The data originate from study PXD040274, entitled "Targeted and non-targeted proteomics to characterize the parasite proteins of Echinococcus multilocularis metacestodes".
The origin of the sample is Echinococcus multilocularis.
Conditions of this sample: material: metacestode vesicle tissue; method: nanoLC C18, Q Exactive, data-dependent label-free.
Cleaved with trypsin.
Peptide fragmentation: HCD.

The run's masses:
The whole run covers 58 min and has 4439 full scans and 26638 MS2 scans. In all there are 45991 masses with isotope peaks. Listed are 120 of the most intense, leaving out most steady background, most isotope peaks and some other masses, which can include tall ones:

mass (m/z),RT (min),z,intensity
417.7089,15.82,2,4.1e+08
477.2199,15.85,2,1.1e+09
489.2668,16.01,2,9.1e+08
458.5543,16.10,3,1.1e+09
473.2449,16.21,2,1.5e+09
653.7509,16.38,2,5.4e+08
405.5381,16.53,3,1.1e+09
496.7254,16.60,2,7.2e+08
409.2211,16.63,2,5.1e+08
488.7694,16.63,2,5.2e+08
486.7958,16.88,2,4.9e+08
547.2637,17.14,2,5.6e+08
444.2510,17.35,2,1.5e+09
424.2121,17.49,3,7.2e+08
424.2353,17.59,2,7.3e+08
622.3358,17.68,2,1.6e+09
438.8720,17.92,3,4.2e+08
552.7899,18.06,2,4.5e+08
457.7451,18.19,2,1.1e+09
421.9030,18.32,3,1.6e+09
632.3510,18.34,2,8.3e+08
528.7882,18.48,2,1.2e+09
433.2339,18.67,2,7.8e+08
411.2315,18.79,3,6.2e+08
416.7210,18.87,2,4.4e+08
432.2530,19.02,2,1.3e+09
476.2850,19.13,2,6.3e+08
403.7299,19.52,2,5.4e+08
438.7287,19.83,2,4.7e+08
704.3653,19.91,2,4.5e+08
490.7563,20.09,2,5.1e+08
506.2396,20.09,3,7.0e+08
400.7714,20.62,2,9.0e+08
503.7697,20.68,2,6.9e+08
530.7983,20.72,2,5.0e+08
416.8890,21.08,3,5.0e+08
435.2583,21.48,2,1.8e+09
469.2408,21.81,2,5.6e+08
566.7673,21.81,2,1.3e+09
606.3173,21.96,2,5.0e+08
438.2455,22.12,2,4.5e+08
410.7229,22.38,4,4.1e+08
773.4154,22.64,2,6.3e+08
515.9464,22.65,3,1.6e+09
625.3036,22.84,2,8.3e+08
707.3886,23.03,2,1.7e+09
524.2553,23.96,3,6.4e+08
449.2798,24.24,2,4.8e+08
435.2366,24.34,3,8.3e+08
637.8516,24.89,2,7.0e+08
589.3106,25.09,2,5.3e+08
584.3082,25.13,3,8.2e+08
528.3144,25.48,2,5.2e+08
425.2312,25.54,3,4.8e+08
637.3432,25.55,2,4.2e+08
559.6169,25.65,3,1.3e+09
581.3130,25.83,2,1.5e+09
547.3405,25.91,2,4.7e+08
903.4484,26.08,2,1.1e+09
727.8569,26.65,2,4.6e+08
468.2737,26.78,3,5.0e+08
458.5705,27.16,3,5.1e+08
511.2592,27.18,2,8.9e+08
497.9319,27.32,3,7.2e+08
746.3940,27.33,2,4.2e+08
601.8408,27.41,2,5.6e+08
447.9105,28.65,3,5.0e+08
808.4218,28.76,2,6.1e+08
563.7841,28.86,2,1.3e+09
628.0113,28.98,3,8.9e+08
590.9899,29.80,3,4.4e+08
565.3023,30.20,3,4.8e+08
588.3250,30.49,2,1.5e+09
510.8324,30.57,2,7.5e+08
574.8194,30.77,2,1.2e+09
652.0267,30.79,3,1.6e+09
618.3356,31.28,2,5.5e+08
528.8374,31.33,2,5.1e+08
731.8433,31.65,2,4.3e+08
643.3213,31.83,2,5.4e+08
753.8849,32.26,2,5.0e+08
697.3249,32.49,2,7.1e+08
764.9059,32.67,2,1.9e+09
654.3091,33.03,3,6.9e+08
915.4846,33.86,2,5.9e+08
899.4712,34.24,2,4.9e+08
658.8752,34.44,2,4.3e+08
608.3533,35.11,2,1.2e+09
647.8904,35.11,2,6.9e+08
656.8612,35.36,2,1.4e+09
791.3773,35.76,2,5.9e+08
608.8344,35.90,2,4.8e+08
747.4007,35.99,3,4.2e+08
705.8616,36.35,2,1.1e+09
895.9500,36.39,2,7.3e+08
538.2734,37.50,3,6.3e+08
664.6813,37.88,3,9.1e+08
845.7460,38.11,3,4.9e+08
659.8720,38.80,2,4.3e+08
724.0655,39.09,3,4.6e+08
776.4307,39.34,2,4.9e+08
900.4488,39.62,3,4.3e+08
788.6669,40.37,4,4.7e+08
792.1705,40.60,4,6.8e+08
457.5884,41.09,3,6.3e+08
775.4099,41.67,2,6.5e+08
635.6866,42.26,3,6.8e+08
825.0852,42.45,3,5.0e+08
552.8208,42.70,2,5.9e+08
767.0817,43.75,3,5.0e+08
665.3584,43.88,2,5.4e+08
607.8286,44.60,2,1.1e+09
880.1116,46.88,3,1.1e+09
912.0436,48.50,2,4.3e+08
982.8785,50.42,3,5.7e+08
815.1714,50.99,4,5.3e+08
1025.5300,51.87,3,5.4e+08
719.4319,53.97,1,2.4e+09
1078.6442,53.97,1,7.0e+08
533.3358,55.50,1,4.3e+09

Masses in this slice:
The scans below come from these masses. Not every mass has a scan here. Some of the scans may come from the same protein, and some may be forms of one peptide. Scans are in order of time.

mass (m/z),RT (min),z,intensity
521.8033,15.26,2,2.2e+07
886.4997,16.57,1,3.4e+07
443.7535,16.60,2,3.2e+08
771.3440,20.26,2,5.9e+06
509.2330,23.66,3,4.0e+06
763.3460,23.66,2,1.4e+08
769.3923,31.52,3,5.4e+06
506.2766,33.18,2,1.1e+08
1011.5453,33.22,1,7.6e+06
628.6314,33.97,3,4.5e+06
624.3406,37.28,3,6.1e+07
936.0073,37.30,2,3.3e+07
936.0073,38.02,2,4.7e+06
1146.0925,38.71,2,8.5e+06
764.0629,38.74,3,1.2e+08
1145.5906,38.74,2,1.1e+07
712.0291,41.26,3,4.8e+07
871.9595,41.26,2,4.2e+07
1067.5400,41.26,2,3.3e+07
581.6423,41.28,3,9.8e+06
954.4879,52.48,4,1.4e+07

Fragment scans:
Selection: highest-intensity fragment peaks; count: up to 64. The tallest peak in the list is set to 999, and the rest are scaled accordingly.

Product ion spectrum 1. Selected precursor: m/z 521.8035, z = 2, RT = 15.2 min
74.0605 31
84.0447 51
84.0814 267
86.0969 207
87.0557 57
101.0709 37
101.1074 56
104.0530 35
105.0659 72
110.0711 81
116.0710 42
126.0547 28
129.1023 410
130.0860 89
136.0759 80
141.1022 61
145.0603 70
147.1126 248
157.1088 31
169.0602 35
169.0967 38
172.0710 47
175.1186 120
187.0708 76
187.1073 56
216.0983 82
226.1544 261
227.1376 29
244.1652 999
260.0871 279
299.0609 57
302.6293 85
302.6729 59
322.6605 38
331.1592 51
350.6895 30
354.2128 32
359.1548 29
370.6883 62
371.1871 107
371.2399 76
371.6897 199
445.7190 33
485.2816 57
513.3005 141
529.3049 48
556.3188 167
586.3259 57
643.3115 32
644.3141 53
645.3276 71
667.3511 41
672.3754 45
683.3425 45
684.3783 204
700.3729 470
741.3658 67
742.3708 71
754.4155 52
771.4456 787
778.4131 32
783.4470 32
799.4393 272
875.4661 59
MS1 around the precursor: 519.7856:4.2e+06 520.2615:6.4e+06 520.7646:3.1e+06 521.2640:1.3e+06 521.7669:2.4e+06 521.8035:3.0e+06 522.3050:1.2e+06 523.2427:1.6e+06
Putative peptide: RLSATGNVPK, probability 99%
Fragment assignments:
74.06	Imm-T
84.08	Imm-K-NH3
86.10	Imm-L/I
87.06	Imm-N
101.11	Imm-K
129.10	y1-H2O+
130.09	y1-NH3+
147.11	y1+
226.15	y2-H2O+
227.14	y2-NH3+
244.17	y2+
350.69	b7++
529.30	b5+
586.33	b6+
672.38	a7+
683.34	b7-NH3+
700.37	b7+
771.45	a8+
799.44	b8+

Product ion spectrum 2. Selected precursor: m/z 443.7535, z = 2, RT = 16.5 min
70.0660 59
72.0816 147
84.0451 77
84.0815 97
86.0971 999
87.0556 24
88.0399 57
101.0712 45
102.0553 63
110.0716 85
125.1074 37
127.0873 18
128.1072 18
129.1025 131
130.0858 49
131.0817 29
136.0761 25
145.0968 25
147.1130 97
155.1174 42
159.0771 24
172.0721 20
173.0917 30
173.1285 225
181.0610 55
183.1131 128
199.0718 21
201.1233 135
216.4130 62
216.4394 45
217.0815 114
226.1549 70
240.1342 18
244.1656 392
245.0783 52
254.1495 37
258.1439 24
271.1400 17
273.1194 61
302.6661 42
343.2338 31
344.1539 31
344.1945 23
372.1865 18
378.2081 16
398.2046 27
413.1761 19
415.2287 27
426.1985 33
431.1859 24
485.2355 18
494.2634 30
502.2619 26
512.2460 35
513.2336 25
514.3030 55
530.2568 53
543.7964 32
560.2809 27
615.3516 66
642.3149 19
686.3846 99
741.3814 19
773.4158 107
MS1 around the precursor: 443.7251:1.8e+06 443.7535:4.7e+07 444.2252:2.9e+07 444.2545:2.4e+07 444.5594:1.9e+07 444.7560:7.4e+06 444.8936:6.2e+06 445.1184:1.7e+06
Putative peptide: LSATGNVPK, probability 99%
Fragment assignments:
70.07	Imm-P
72.08	Imm-V
84.08	Imm-K-NH3
86.10	Imm-L/I
87.06	Imm-N
129.10	y1-H2O+
130.09	y1-NH3+
131.08	SA-CO internal
145.10	AT-CO internal
147.11	y1+
159.08	SA internal
172.07	GN internal
173.09	AT internal
173.13	a2+
183.11	b2-H2O+
201.12	b2+
226.15	y2-H2O+
244.17	y2+
254.15	b3-H2O+
271.14	GNV internal
273.12	TGN internal
343.23	y3+
344.15	ATGN internal
372.19	TGNV internal
378.21	y8-H2O++
514.30	y5+
615.35	y6+
686.38	y7+
773.42	y8+

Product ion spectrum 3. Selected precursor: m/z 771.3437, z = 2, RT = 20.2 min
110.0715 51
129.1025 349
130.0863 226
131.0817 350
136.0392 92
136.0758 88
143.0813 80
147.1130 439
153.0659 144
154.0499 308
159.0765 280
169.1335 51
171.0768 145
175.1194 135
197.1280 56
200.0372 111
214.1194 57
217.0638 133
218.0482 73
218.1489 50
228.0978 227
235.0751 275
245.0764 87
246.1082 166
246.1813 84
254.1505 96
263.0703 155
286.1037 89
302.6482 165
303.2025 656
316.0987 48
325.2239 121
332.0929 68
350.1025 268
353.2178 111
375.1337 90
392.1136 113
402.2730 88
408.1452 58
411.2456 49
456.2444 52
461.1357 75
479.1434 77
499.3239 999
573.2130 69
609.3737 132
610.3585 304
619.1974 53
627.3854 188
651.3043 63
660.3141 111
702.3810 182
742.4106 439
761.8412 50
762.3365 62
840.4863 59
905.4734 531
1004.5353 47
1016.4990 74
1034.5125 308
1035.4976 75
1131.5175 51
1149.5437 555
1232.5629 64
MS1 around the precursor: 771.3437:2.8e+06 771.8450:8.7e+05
Putative peptide: SASM[+15.9949]DEYDQPVGVK, probability 99%
Fragment assignments:
129.10	y1-H2O+
130.09	y1-NH3+
131.08	a2+
136.08	Imm-Y
147.11	y1+
159.08	b2+
169.13	PV-CO internal
197.13	PV internal
217.06	SM[+15.9949]-H2O internal
228.10	b3-H2O+
235.08	SM[+15.9949] internal
245.08	DE internal
246.11	b3+
246.18	y2+
254.15	PVG internal
263.07	M[+15.9949]D internal
303.20	y3+
332.09	SM[+15.9949]D-H2O internal
350.10	SM[+15.9949]D internal
353.22	PVGV internal
375.13	b4-H2O+
392.11	M[+15.9949]DE internal
402.27	y4+
479.14	SM[+15.9949]DE internal
499.32	y5+
573.21	b6-CH4SO+
610.36	y6-NH3+
619.20	b6-H2O+
627.39	y6+
742.41	y7+
762.34	precursor-H2O++
905.47	y8+
1016.50	y9-H2O+
1034.51	y9+
1149.54	y10+

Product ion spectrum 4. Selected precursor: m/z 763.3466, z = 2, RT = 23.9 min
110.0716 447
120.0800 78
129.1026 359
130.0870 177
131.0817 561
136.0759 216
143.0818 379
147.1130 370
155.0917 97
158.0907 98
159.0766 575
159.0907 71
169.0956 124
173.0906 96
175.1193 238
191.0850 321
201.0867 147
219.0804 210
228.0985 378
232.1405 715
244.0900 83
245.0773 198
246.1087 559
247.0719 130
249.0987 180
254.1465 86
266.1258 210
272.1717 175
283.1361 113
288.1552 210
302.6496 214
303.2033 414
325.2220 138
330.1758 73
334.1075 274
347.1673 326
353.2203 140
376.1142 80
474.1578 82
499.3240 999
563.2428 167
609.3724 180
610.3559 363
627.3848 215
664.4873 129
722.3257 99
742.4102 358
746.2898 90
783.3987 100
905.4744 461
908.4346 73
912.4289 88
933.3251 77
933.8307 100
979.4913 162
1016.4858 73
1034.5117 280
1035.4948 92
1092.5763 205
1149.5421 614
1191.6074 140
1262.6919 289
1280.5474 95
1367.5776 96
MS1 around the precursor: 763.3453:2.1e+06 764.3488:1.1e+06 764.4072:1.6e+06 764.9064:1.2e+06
Against scan 3, this peptide measures about 15.99 Da lighter. Recurring here: that scan's y1+, y3+, y5+, y6+, y7+, y8+, y9+ and y10+.
Putative peptide: SASMDEYDQPVGVK, probability 99%
Fragment assignments:
129.10	y1-H2O+
130.09	y1-NH3+
131.08	a2+
136.08	Imm-Y
147.11	y1+
159.08	b2+
191.09	SM-CO internal
219.08	SM internal
228.10	b3-H2O+
245.08	DE internal
246.11	b3+
303.20	y3+
334.11	SMD internal
353.22	PVGV internal
499.32	y5+
610.36	y6-NH3+
627.38	y6+
742.41	y7+
905.47	y8+
1034.51	y9+
1149.54	y10+

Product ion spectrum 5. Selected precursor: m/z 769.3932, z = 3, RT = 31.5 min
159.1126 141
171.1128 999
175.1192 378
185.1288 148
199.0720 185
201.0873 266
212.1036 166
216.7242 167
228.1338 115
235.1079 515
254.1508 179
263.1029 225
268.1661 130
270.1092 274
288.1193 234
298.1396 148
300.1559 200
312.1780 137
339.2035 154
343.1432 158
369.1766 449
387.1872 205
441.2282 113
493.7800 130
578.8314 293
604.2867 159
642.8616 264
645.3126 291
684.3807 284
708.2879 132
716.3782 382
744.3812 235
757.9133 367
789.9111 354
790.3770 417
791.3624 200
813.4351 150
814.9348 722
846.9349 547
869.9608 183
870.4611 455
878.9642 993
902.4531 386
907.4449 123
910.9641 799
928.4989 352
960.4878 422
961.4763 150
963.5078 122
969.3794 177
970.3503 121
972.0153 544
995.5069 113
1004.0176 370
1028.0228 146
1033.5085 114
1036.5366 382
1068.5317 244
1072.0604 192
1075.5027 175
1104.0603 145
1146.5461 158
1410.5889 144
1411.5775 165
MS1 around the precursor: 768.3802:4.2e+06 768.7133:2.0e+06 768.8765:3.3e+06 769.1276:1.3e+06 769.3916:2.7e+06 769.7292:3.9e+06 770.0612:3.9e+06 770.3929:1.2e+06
Putative peptide: VAESVQNFM[+15.9949]QGLGVASGAVNRR, probability 99%
Fragment assignments:
171.11	b2+
175.12	y1+
228.13	GLG internal
270.11	AES-H2O internal
288.12	AES internal
300.16	b3+
369.18	b4-H2O+
387.19	b4+
493.78	y10++
578.83	y12++
642.86	y13++
684.38	y14-CH4SO++
716.38	y14++
757.91	y15-CH4SO++
789.91	y15++
813.44	y8-NH3+
814.93	y16-CH4SO++
846.93	y16++
878.96	y17-CH4SO++
902.45	y17-NH3++
910.96	y17++
972.02	y19-CH4SO++
995.51	y19-NH3++
1004.02	y19++
1036.54	y20-CH4SO++
1068.53	y20++
1072.06	y21-CH4SO++
1104.06	y21++

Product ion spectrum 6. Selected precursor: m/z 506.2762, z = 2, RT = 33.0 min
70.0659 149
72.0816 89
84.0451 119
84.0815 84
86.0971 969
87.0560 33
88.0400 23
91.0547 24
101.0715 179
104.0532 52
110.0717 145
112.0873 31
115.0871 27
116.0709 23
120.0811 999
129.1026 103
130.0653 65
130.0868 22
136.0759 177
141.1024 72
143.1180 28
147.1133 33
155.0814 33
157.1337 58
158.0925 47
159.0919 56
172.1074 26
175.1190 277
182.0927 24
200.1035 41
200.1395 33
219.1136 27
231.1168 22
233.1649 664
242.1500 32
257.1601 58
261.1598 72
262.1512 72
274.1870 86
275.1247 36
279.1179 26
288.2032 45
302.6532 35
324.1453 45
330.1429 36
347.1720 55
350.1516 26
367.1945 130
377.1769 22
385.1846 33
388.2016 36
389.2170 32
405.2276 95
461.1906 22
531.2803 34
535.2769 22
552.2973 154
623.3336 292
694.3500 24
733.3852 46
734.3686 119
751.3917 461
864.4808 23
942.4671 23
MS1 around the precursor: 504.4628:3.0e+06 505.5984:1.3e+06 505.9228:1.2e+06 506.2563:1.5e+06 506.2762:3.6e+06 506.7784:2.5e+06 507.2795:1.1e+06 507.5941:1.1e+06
Putative peptide: FIQAFMVR, probability 99%
Fragment assignments:
72.08	Imm-V
84.05	Imm-Q-NH3
86.10	Imm-L/I
101.07	Imm-Q
104.05	Imm-M
112.09	Imm-R-NH3
120.08	Imm-F
158.09	y1-NH3+
172.11	QA-CO internal
175.12	y1+
200.10	QA internal
219.11	AF internal
231.12	MV internal
233.16	a2+
242.15	IQ internal
257.16	y2-NH3+
261.16	b2+
274.19	y2+
279.12	FM internal
347.17	QAF internal
350.15	AFM internal
388.20	y3-NH3+
389.22	b3+
405.23	y3+
552.30	y4+
623.33	y5+
734.37	y6-NH3+
751.39	y6+
864.48	y7+

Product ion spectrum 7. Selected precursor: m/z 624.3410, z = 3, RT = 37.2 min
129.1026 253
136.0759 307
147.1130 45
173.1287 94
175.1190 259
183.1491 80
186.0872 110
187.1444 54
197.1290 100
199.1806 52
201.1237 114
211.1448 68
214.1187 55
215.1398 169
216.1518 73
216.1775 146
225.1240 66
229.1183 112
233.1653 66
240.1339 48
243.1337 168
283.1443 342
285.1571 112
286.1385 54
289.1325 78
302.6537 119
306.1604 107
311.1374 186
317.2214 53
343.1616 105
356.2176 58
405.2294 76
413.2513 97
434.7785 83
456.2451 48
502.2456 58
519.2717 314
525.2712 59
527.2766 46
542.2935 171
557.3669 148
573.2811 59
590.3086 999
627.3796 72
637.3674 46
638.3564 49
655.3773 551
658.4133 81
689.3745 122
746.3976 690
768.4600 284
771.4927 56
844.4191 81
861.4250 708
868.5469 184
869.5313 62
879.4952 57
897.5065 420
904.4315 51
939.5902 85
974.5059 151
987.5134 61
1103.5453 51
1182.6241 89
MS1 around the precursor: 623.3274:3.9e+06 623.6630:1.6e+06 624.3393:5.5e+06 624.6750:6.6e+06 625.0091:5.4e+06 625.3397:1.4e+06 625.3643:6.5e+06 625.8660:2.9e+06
Putative peptide: KANVEILEIDGVANVMR, probability 99%
Fragment assignments:
175.12	y1+
186.09	AN internal
201.12	VE-CO internal
214.12	NV internal
215.14	EI-CO internal
225.12	EI-H2O internal
229.12	VE internal
243.13	EI internal
285.16	ANV internal
286.14	IDG internal
289.13	y2-NH3+
306.16	y2+
343.16	NVE internal
356.22	EIL internal
405.23	y3+
413.25	b4+
456.25	NVEI internal
502.25	y4-NH3+
519.27	y4+
525.27	b5-NH3+
542.29	b5+
573.28	y5-NH3+
590.31	y5+
627.38	a6+
637.37	b6-H2O+
638.36	b6-NH3+
655.38	b6+
689.37	y6+
746.40	y7+
768.46	b7+
861.43	y8+
879.50	b8-H2O+
897.51	b8+
974.51	y9+
1103.55	y10+
1182.62	b11+

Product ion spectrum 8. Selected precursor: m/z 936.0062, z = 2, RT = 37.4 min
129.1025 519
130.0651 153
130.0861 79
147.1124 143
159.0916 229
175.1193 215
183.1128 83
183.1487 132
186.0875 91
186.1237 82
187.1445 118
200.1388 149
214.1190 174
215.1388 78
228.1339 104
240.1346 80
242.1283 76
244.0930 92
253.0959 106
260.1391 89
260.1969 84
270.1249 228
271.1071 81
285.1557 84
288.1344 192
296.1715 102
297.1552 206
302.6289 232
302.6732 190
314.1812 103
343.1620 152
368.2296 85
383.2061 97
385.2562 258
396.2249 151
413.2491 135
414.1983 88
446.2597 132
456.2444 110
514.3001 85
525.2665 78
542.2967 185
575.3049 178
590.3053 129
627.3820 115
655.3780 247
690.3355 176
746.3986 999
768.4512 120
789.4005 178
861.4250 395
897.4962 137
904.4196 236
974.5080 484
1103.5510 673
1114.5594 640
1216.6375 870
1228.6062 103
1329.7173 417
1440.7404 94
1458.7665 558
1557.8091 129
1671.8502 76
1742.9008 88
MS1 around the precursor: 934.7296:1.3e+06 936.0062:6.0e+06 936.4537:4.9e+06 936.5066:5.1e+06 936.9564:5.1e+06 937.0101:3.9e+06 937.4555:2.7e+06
The same neutral mass as scan 7, at another charge and at about the same time. The peaks in common include scan 7's b7+, b8+, y1+, y5+, y7+, y8+, y9+ and y10+.
Putative peptide: KANVEILEIDGVANVMR, probability 99%
Fragment assignments:
175.12	y1+
183.11	b2-NH3+
186.09	AN internal
186.12	NV-CO internal
200.14	b2+
214.12	NV internal
228.13	GVA internal
285.16	ANV internal
296.17	b3-H2O+
297.16	b3-NH3+
314.18	b3+
343.16	NVE internal
385.26	a4+
396.22	b4-NH3+
413.25	b4+
414.20	ANVE internal
456.24	NVEI internal
514.30	a5+
525.27	b5-NH3+
542.30	b5+
590.31	y5+
627.38	a6+
655.38	b6+
746.40	y7+
768.45	b7+
861.43	y8+
897.50	b8+
974.51	y9+
1103.55	y10+
1216.64	y11+
1329.72	y12+
1440.74	y13-H2O+
1458.77	y13+
1557.81	y14+
1671.85	y15+
1742.90	y16+
Probable co-eluting peptide: WTLNENPIDVDEGELK (2+), giving y1+ 147.11, y2+ 260.20, b2+ 288.13, y4+ 446.26, y5+ 575.30, y7+ 789.40, y8+ 904.42, y10+ 1114.56, y11+ 1228.61

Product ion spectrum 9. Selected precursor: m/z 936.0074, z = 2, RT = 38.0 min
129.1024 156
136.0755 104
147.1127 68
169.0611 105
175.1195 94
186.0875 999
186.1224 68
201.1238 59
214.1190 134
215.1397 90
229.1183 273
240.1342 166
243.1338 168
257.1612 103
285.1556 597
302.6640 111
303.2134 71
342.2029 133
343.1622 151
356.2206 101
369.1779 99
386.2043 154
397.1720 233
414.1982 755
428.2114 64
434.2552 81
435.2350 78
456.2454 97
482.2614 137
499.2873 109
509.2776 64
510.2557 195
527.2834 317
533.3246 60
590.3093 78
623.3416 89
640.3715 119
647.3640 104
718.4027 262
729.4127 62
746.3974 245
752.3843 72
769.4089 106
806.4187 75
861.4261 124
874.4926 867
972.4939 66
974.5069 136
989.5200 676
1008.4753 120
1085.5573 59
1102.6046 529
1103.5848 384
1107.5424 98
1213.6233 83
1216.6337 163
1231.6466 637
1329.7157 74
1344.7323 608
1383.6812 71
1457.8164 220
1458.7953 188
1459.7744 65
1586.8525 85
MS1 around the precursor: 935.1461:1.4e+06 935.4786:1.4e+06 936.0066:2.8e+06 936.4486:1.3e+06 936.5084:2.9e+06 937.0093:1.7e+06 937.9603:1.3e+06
The same neutral mass and time as scan 8, whose y5+, y7+, y8+, y9+, y11+, y12+ and y13+ are here too. So this is probably the same peptide, though this scan can't settle it alone.
Putative peptide: unknown

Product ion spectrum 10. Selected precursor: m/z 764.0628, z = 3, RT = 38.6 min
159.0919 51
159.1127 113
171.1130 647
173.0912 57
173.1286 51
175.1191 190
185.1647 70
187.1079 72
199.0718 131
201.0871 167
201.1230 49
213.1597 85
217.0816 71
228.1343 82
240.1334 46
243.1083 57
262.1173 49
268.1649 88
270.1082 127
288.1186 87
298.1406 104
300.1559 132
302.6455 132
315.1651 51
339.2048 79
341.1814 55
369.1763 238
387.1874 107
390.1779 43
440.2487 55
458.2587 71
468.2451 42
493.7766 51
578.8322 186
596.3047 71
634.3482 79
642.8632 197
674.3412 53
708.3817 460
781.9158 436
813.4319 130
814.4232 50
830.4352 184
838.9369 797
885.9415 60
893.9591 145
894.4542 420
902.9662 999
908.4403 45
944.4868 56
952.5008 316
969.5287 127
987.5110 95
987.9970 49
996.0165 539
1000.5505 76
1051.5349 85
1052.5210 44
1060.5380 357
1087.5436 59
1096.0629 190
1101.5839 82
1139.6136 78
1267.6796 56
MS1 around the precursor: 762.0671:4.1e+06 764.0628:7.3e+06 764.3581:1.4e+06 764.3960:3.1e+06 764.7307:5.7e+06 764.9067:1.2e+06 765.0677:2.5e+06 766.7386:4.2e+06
Against scan 5, the neutral mass is about 15.99 Da lighter. Shared peaks include that scan's b2+, b3+, b4+, y1+, y10++, y12++ and y13++. Shifted by that mass, divided by the ion's charge: scan 5's y14++ to 708.38, y15++ to 781.92, y16++ to 838.94, y17++ to 902.97, y19++ to 996.02.
Putative peptide: VAESVQNFMQGLGVASGAVNRR, probability 99%
Fragment assignments:
159.11	SV-CO internal
171.11	b2+
173.09	AE-CO internal
175.12	y1+
187.11	SV internal
199.07	ES-H2O internal
201.09	AE internal
217.08	ES internal
228.13	VQ internal
243.11	QN internal
262.12	NF internal
270.11	AES-H2O internal
288.12	AES internal
300.16	b3+
315.17	SVQ internal
369.18	b4-H2O+
387.19	b4+
390.18	QNF internal
468.25	b5-H2O+
493.78	y10++
578.83	y12++
596.30	b6-H2O+
634.35	y13-NH3++
642.86	y13++
708.38	y14++
781.92	y15++
813.43	y8-NH3+
838.94	y16++
893.96	y17-H2O++
894.45	y17-NH3++
902.97	y17++
952.50	y18++
969.53	y10-NH3+
987.51	y19-NH3++
996.02	y19++
1051.53	y20-H2O++
1060.54	y20++
1087.54	y21-NH3++
1096.06	y21++
1267.68	y13-NH3+

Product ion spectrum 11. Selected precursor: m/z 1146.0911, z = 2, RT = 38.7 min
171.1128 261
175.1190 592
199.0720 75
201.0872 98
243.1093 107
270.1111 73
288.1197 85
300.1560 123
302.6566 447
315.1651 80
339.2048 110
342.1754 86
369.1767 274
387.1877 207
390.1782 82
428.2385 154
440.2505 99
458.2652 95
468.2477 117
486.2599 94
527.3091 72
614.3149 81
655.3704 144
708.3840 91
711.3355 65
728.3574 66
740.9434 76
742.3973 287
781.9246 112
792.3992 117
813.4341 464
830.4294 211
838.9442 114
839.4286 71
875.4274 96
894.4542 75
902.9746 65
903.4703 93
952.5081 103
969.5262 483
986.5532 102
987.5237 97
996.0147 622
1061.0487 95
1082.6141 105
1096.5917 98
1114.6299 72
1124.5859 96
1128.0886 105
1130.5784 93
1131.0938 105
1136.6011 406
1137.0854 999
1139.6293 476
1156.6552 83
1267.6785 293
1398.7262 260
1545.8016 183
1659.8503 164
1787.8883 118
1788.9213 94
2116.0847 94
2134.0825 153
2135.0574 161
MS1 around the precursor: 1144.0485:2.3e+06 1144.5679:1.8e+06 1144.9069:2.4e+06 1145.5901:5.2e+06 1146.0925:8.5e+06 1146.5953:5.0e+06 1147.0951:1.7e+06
Putative peptide: VAESVQNFMQGLGVASGAVNRR isolated at M+1, probability 90%
Fragment assignments:
171.11	b2+
175.12	y1+
201.09	AE internal
243.11	QN internal
270.11	AES-H2O internal
288.12	AES internal
300.16	b3+
315.17	SVQ internal
342.18	VQN internal
369.18	b4-H2O+
387.19	b4+
390.18	QNF internal
428.24	y3-NH3+
458.27	a5+
468.25	b5-H2O+
486.26	b5+
527.31	y4-NH3+
614.31	b6+
655.37	y6-NH3+
708.38	y14++
711.34	b7-NH3+
728.36	b7+
742.40	y7-NH3+
781.92	y15++
813.43	y8-NH3+
830.43	y16-NH3++
838.94	y16++
875.43	b8+
894.45	y17-NH3++
902.97	y17++
903.47	y17++ isotope
952.51	y18++
969.53	y10-NH3+
986.55	y10+
996.01	y19++
1082.61	y11-NH3+
1136.60	precursor-H2O++
1137.09	precursor-NH3++
1139.63	y12-NH3+
1156.66	y12+
1267.68	y13-NH3+
1398.73	y14-NH3+
1545.80	y15-NH3+
1659.85	y16-NH3+
1787.89	y17-NH3+
2116.08	b21+

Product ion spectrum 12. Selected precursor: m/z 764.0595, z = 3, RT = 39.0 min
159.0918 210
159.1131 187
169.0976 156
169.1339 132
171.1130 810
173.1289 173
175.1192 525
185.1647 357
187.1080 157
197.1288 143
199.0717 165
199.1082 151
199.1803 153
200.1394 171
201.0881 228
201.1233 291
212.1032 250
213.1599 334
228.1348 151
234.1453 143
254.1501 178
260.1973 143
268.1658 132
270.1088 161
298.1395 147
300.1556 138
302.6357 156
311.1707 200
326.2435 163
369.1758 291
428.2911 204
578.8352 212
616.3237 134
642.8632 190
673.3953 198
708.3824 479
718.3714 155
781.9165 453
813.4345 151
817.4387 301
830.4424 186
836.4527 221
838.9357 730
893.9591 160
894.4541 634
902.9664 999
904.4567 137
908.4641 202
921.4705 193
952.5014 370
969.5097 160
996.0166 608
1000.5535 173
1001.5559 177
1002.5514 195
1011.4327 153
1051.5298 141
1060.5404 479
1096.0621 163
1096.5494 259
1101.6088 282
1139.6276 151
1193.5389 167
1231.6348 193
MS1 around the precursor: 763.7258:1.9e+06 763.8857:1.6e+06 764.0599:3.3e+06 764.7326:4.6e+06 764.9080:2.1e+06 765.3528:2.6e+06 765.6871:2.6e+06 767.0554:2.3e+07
The same precursor as scan 10 and at about the same time. Shared peaks include scan 10's y14++, y15++, y16++, y17++, y18++, y19++, y20++ and y21++.
Putative peptide: VAESVQNFMQGLGVASGAVNRR, probability 99%
Fragment assignments:
159.11	SV-CO internal
169.10	SV-H2O internal
171.11	b2+
175.12	y1+
187.11	SV internal
200.14	VQ-CO internal
201.09	AE internal
228.13	VQ internal
300.16	b3+
369.18	b4-H2O+
578.84	y12++
642.86	y13++
708.38	y14++
781.92	y15++
813.43	y8-NH3+
838.94	y16++
893.96	y17-H2O++
894.45	y17-NH3++
902.97	y17++
952.50	y18++
996.02	y19++
1051.53	y20-H2O++
1060.54	y20++
1096.06	y21++
1139.63	y12-NH3+

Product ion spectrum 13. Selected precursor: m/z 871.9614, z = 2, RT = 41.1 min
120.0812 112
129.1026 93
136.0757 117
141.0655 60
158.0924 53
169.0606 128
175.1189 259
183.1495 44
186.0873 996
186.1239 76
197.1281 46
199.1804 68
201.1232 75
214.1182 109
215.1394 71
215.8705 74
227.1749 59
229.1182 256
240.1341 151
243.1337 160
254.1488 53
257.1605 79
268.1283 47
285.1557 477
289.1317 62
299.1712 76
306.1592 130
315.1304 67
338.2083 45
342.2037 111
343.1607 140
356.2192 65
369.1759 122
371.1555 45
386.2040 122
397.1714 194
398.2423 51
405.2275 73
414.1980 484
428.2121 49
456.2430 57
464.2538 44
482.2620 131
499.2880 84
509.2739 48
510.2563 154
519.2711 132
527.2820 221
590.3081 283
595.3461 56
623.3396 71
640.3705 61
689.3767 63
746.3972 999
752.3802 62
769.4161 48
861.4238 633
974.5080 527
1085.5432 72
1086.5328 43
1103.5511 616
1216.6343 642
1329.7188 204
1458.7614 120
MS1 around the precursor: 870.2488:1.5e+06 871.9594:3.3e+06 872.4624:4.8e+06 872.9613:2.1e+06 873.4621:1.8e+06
Relative to scan 8, the neutral mass is about 128.09 Da lighter. Shared peaks include scan 8's y5+, y7+, y8+, y9+, y10+, y11+, y12+ and y13+. Moved by the same mass: that scan's b3+ to 186.09 (b2+ here), b4+ to 285.16 (b3+ here), b5+ to 414.20 (b4+ here), b6+ to 527.28 (b5+ here), b7+ to 640.37 (b6+ here).
Putative peptide: ANVEILEIDGVANVMR, probability 99%
Fragment assignments:
158.09	a2+
169.06	b2-NH3+
175.12	y1+
186.09	b2+
186.12	NV-CO internal
199.18	IL-CO internal
201.12	VE-CO internal
214.12	NV internal
215.14	EI-CO internal
227.17	IL internal
229.12	VE internal
243.13	EI internal
257.16	a3+
268.13	b3-NH3+
285.16	b3+
289.13	y2-NH3+
306.16	y2+
338.21	EIL-H2O internal
342.20	VEI internal
343.16	NVE internal
356.22	EIL internal
386.20	a4+
397.17	b4-NH3+
405.23	y3+
414.20	b4+
456.24	NVEI internal
499.29	a5+
509.27	b5-H2O+
510.26	b5-NH3+
519.27	y4+
527.28	b5+
590.31	y5+
623.34	b6-NH3+
640.37	b6+
689.38	y6+
746.40	y7+
752.38	b7-NH3+
769.42	b7+
861.42	y8+
974.51	y9+
1085.54	y10-H2O+
1086.53	y10-NH3+
1103.55	y10+
1216.63	y11+
1329.72	y12+
1458.76	y13+

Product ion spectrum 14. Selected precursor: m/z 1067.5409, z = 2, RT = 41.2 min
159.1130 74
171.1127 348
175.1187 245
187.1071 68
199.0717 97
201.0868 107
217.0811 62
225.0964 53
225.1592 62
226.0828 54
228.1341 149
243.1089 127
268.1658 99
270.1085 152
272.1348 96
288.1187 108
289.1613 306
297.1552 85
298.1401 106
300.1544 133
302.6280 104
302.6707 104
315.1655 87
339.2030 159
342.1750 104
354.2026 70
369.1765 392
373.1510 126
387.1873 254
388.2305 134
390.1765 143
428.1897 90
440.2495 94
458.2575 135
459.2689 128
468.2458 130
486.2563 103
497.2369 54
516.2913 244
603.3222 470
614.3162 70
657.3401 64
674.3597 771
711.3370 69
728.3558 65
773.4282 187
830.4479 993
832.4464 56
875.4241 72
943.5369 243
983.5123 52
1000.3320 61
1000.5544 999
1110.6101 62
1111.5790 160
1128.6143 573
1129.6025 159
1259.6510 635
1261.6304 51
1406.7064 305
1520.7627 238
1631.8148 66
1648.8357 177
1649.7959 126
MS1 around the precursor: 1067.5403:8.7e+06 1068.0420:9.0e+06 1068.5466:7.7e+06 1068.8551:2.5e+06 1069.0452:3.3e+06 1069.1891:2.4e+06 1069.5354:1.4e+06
Relative to scan 12, this peptide measures about 156.09 Da lighter. Recurring here: scan 12's b2+, b3+ and y1+.
Putative peptide: VAESVQNFMQGLGVASGAVNR, probability 99%
Fragment assignments:
159.11	SV-CO internal
171.11	b2+
175.12	y1+
187.11	SV internal
199.07	ES-H2O internal
201.09	AE internal
217.08	ES internal
228.13	VQ internal
243.11	QN internal
270.11	AES-H2O internal
272.13	y2-NH3+
288.12	AES internal
289.16	y2+
297.16	SVQ-H2O internal
300.15	b3+
315.17	SVQ internal
342.18	VQN internal
369.18	b4-H2O+
387.19	b4+
388.23	y3+
390.18	QNF internal
458.26	a5+
459.27	y4+
468.25	b5-H2O+
486.26	b5+
516.29	y5+
603.32	y6+
614.32	b6+
657.34	y7-NH3+
674.36	y7+
711.34	b7-NH3+
728.36	b7+
773.43	y8+
830.45	y9+
875.42	b8+
943.54	y10+
1000.55	y11+
1110.61	y12-H2O+
1111.58	y12-NH3+
1128.61	y12+
1259.65	y13+
1406.71	y14+
1520.76	y15+
1631.81	y16-NH3+
1648.84	y16+

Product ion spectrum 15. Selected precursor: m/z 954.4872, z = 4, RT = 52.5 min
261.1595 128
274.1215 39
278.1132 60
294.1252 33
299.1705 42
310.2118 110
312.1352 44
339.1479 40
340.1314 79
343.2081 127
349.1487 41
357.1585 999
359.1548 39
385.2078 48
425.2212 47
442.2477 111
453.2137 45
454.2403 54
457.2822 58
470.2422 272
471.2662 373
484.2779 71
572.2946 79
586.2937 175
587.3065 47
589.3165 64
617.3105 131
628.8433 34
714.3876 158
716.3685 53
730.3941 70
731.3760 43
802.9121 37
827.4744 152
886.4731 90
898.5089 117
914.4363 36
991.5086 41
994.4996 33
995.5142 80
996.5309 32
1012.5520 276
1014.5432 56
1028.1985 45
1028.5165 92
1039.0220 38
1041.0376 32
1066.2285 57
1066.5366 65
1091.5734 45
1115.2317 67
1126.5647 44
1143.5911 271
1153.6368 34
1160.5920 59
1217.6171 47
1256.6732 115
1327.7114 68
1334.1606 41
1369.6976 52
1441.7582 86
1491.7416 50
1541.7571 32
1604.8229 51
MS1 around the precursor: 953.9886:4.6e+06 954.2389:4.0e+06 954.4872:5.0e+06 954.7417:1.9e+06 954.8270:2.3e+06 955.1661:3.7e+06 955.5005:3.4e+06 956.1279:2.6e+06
Putative peptide: C[+57.0215]PVLFITGSVASFN[+0.9840]HTVYTLYNALMNALKDQPAR isolated at M+2, probability 50%; else C[+57.0215]PVLFITGSVASFNHTVYTLYNALMNALKDQPAR isolated at M+3, probability 40%
Fragment assignments, taking the likeliest candidate:
261.16	LF internal
278.11	YN internal
299.17	NAL internal
310.21	PVL internal
339.15	b3-H2O+
343.21	y3+
349.15	YNA internal
357.16	b3+
442.25	a4+
454.24	y4-NH3+
457.28	PVLF internal
470.24	b4+
471.27	y4+
572.29	y10++
586.29	y5+
589.32	a5+
617.31	b5+
628.84	y11++
714.39	y6+
730.39	b6+
802.91	y14++
827.47	y7+
898.51	y8+
991.51	y17++
1012.55	y9+
1028.52	y28+++
1041.04	y18++
1091.57	y19++
1115.23	y30+++
1126.56	y10-NH3+
1143.59	y10+
1217.62	y21++
1256.67	y11+
1327.71	y12+
1441.76	y13+
1491.74	y27++
1541.76	b28-NH3++
1604.82	y14+

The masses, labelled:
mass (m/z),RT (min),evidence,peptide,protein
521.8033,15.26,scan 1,RLSATGNVPK,Ndr (A0A068YLB9)
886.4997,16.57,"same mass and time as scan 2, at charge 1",LSATGNVPK,Ndr (A0A068YLB9)
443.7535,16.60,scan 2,LSATGNVPK,Ndr (A0A068YLB9)
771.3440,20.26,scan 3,SASM[+15.9949]DEYDQPVGVK,Ndr (A0A068YLB9)
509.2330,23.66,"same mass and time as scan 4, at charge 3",SASMDEYDQPVGVK,Ndr (A0A068YLB9)
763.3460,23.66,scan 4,SASMDEYDQPVGVK,Ndr (A0A068YLB9)
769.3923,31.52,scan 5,VAESVQNFM[+15.9949]QGLGVASGAVNRR,Ndr (A0A068YLB9)
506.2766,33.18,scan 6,FIQAFMVR,Ndr (A0A068YLB9)
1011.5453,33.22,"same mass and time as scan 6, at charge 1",FIQAFMVR,Ndr (A0A068YLB9)
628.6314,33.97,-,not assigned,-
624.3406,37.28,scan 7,KANVEILEIDGVANVMR,Ndr (A0A068YLB9)
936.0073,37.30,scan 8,KANVEILEIDGVANVMR,Ndr (A0A068YLB9)
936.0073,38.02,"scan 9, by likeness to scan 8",KANVEILEIDGVANVMR,Ndr (A0A068YLB9)
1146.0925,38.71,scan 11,VAESVQNFMQGLGVASGAVNRR isolated at M+1,Ndr (A0A068YLB9)
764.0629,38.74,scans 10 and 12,VAESVQNFMQGLGVASGAVNRR,Ndr (A0A068YLB9)
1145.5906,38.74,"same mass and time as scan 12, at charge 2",VAESVQNFMQGLGVASGAVNRR,Ndr (A0A068YLB9)
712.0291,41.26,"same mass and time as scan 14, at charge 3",VAESVQNFMQGLGVASGAVNR,Ndr (A0A068YLB9)
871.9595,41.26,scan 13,ANVEILEIDGVANVMR,Ndr (A0A068YLB9)
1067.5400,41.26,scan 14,VAESVQNFMQGLGVASGAVNR,Ndr (A0A068YLB9)
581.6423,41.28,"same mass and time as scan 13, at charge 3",ANVEILEIDGVANVMR,Ndr (A0A068YLB9)
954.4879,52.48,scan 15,C[+57.0215]PVLFITGSVASFN[+0.9840]HTVYTLYNALMNALKDQPAR isolated at M+2 (uncertain),Ndr (A0A068YLB9)

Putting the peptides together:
- Scans 1, 2, 3, 4, 5, 6, 7, 8, 10, 11, 12, 13, 14 and 15: 9 peptides of Ndr (EmuJ_001065500, A0A068YLB9). These scans cover residues 217-224, 236-286, 292-322 and 327-340 of its 365 residues.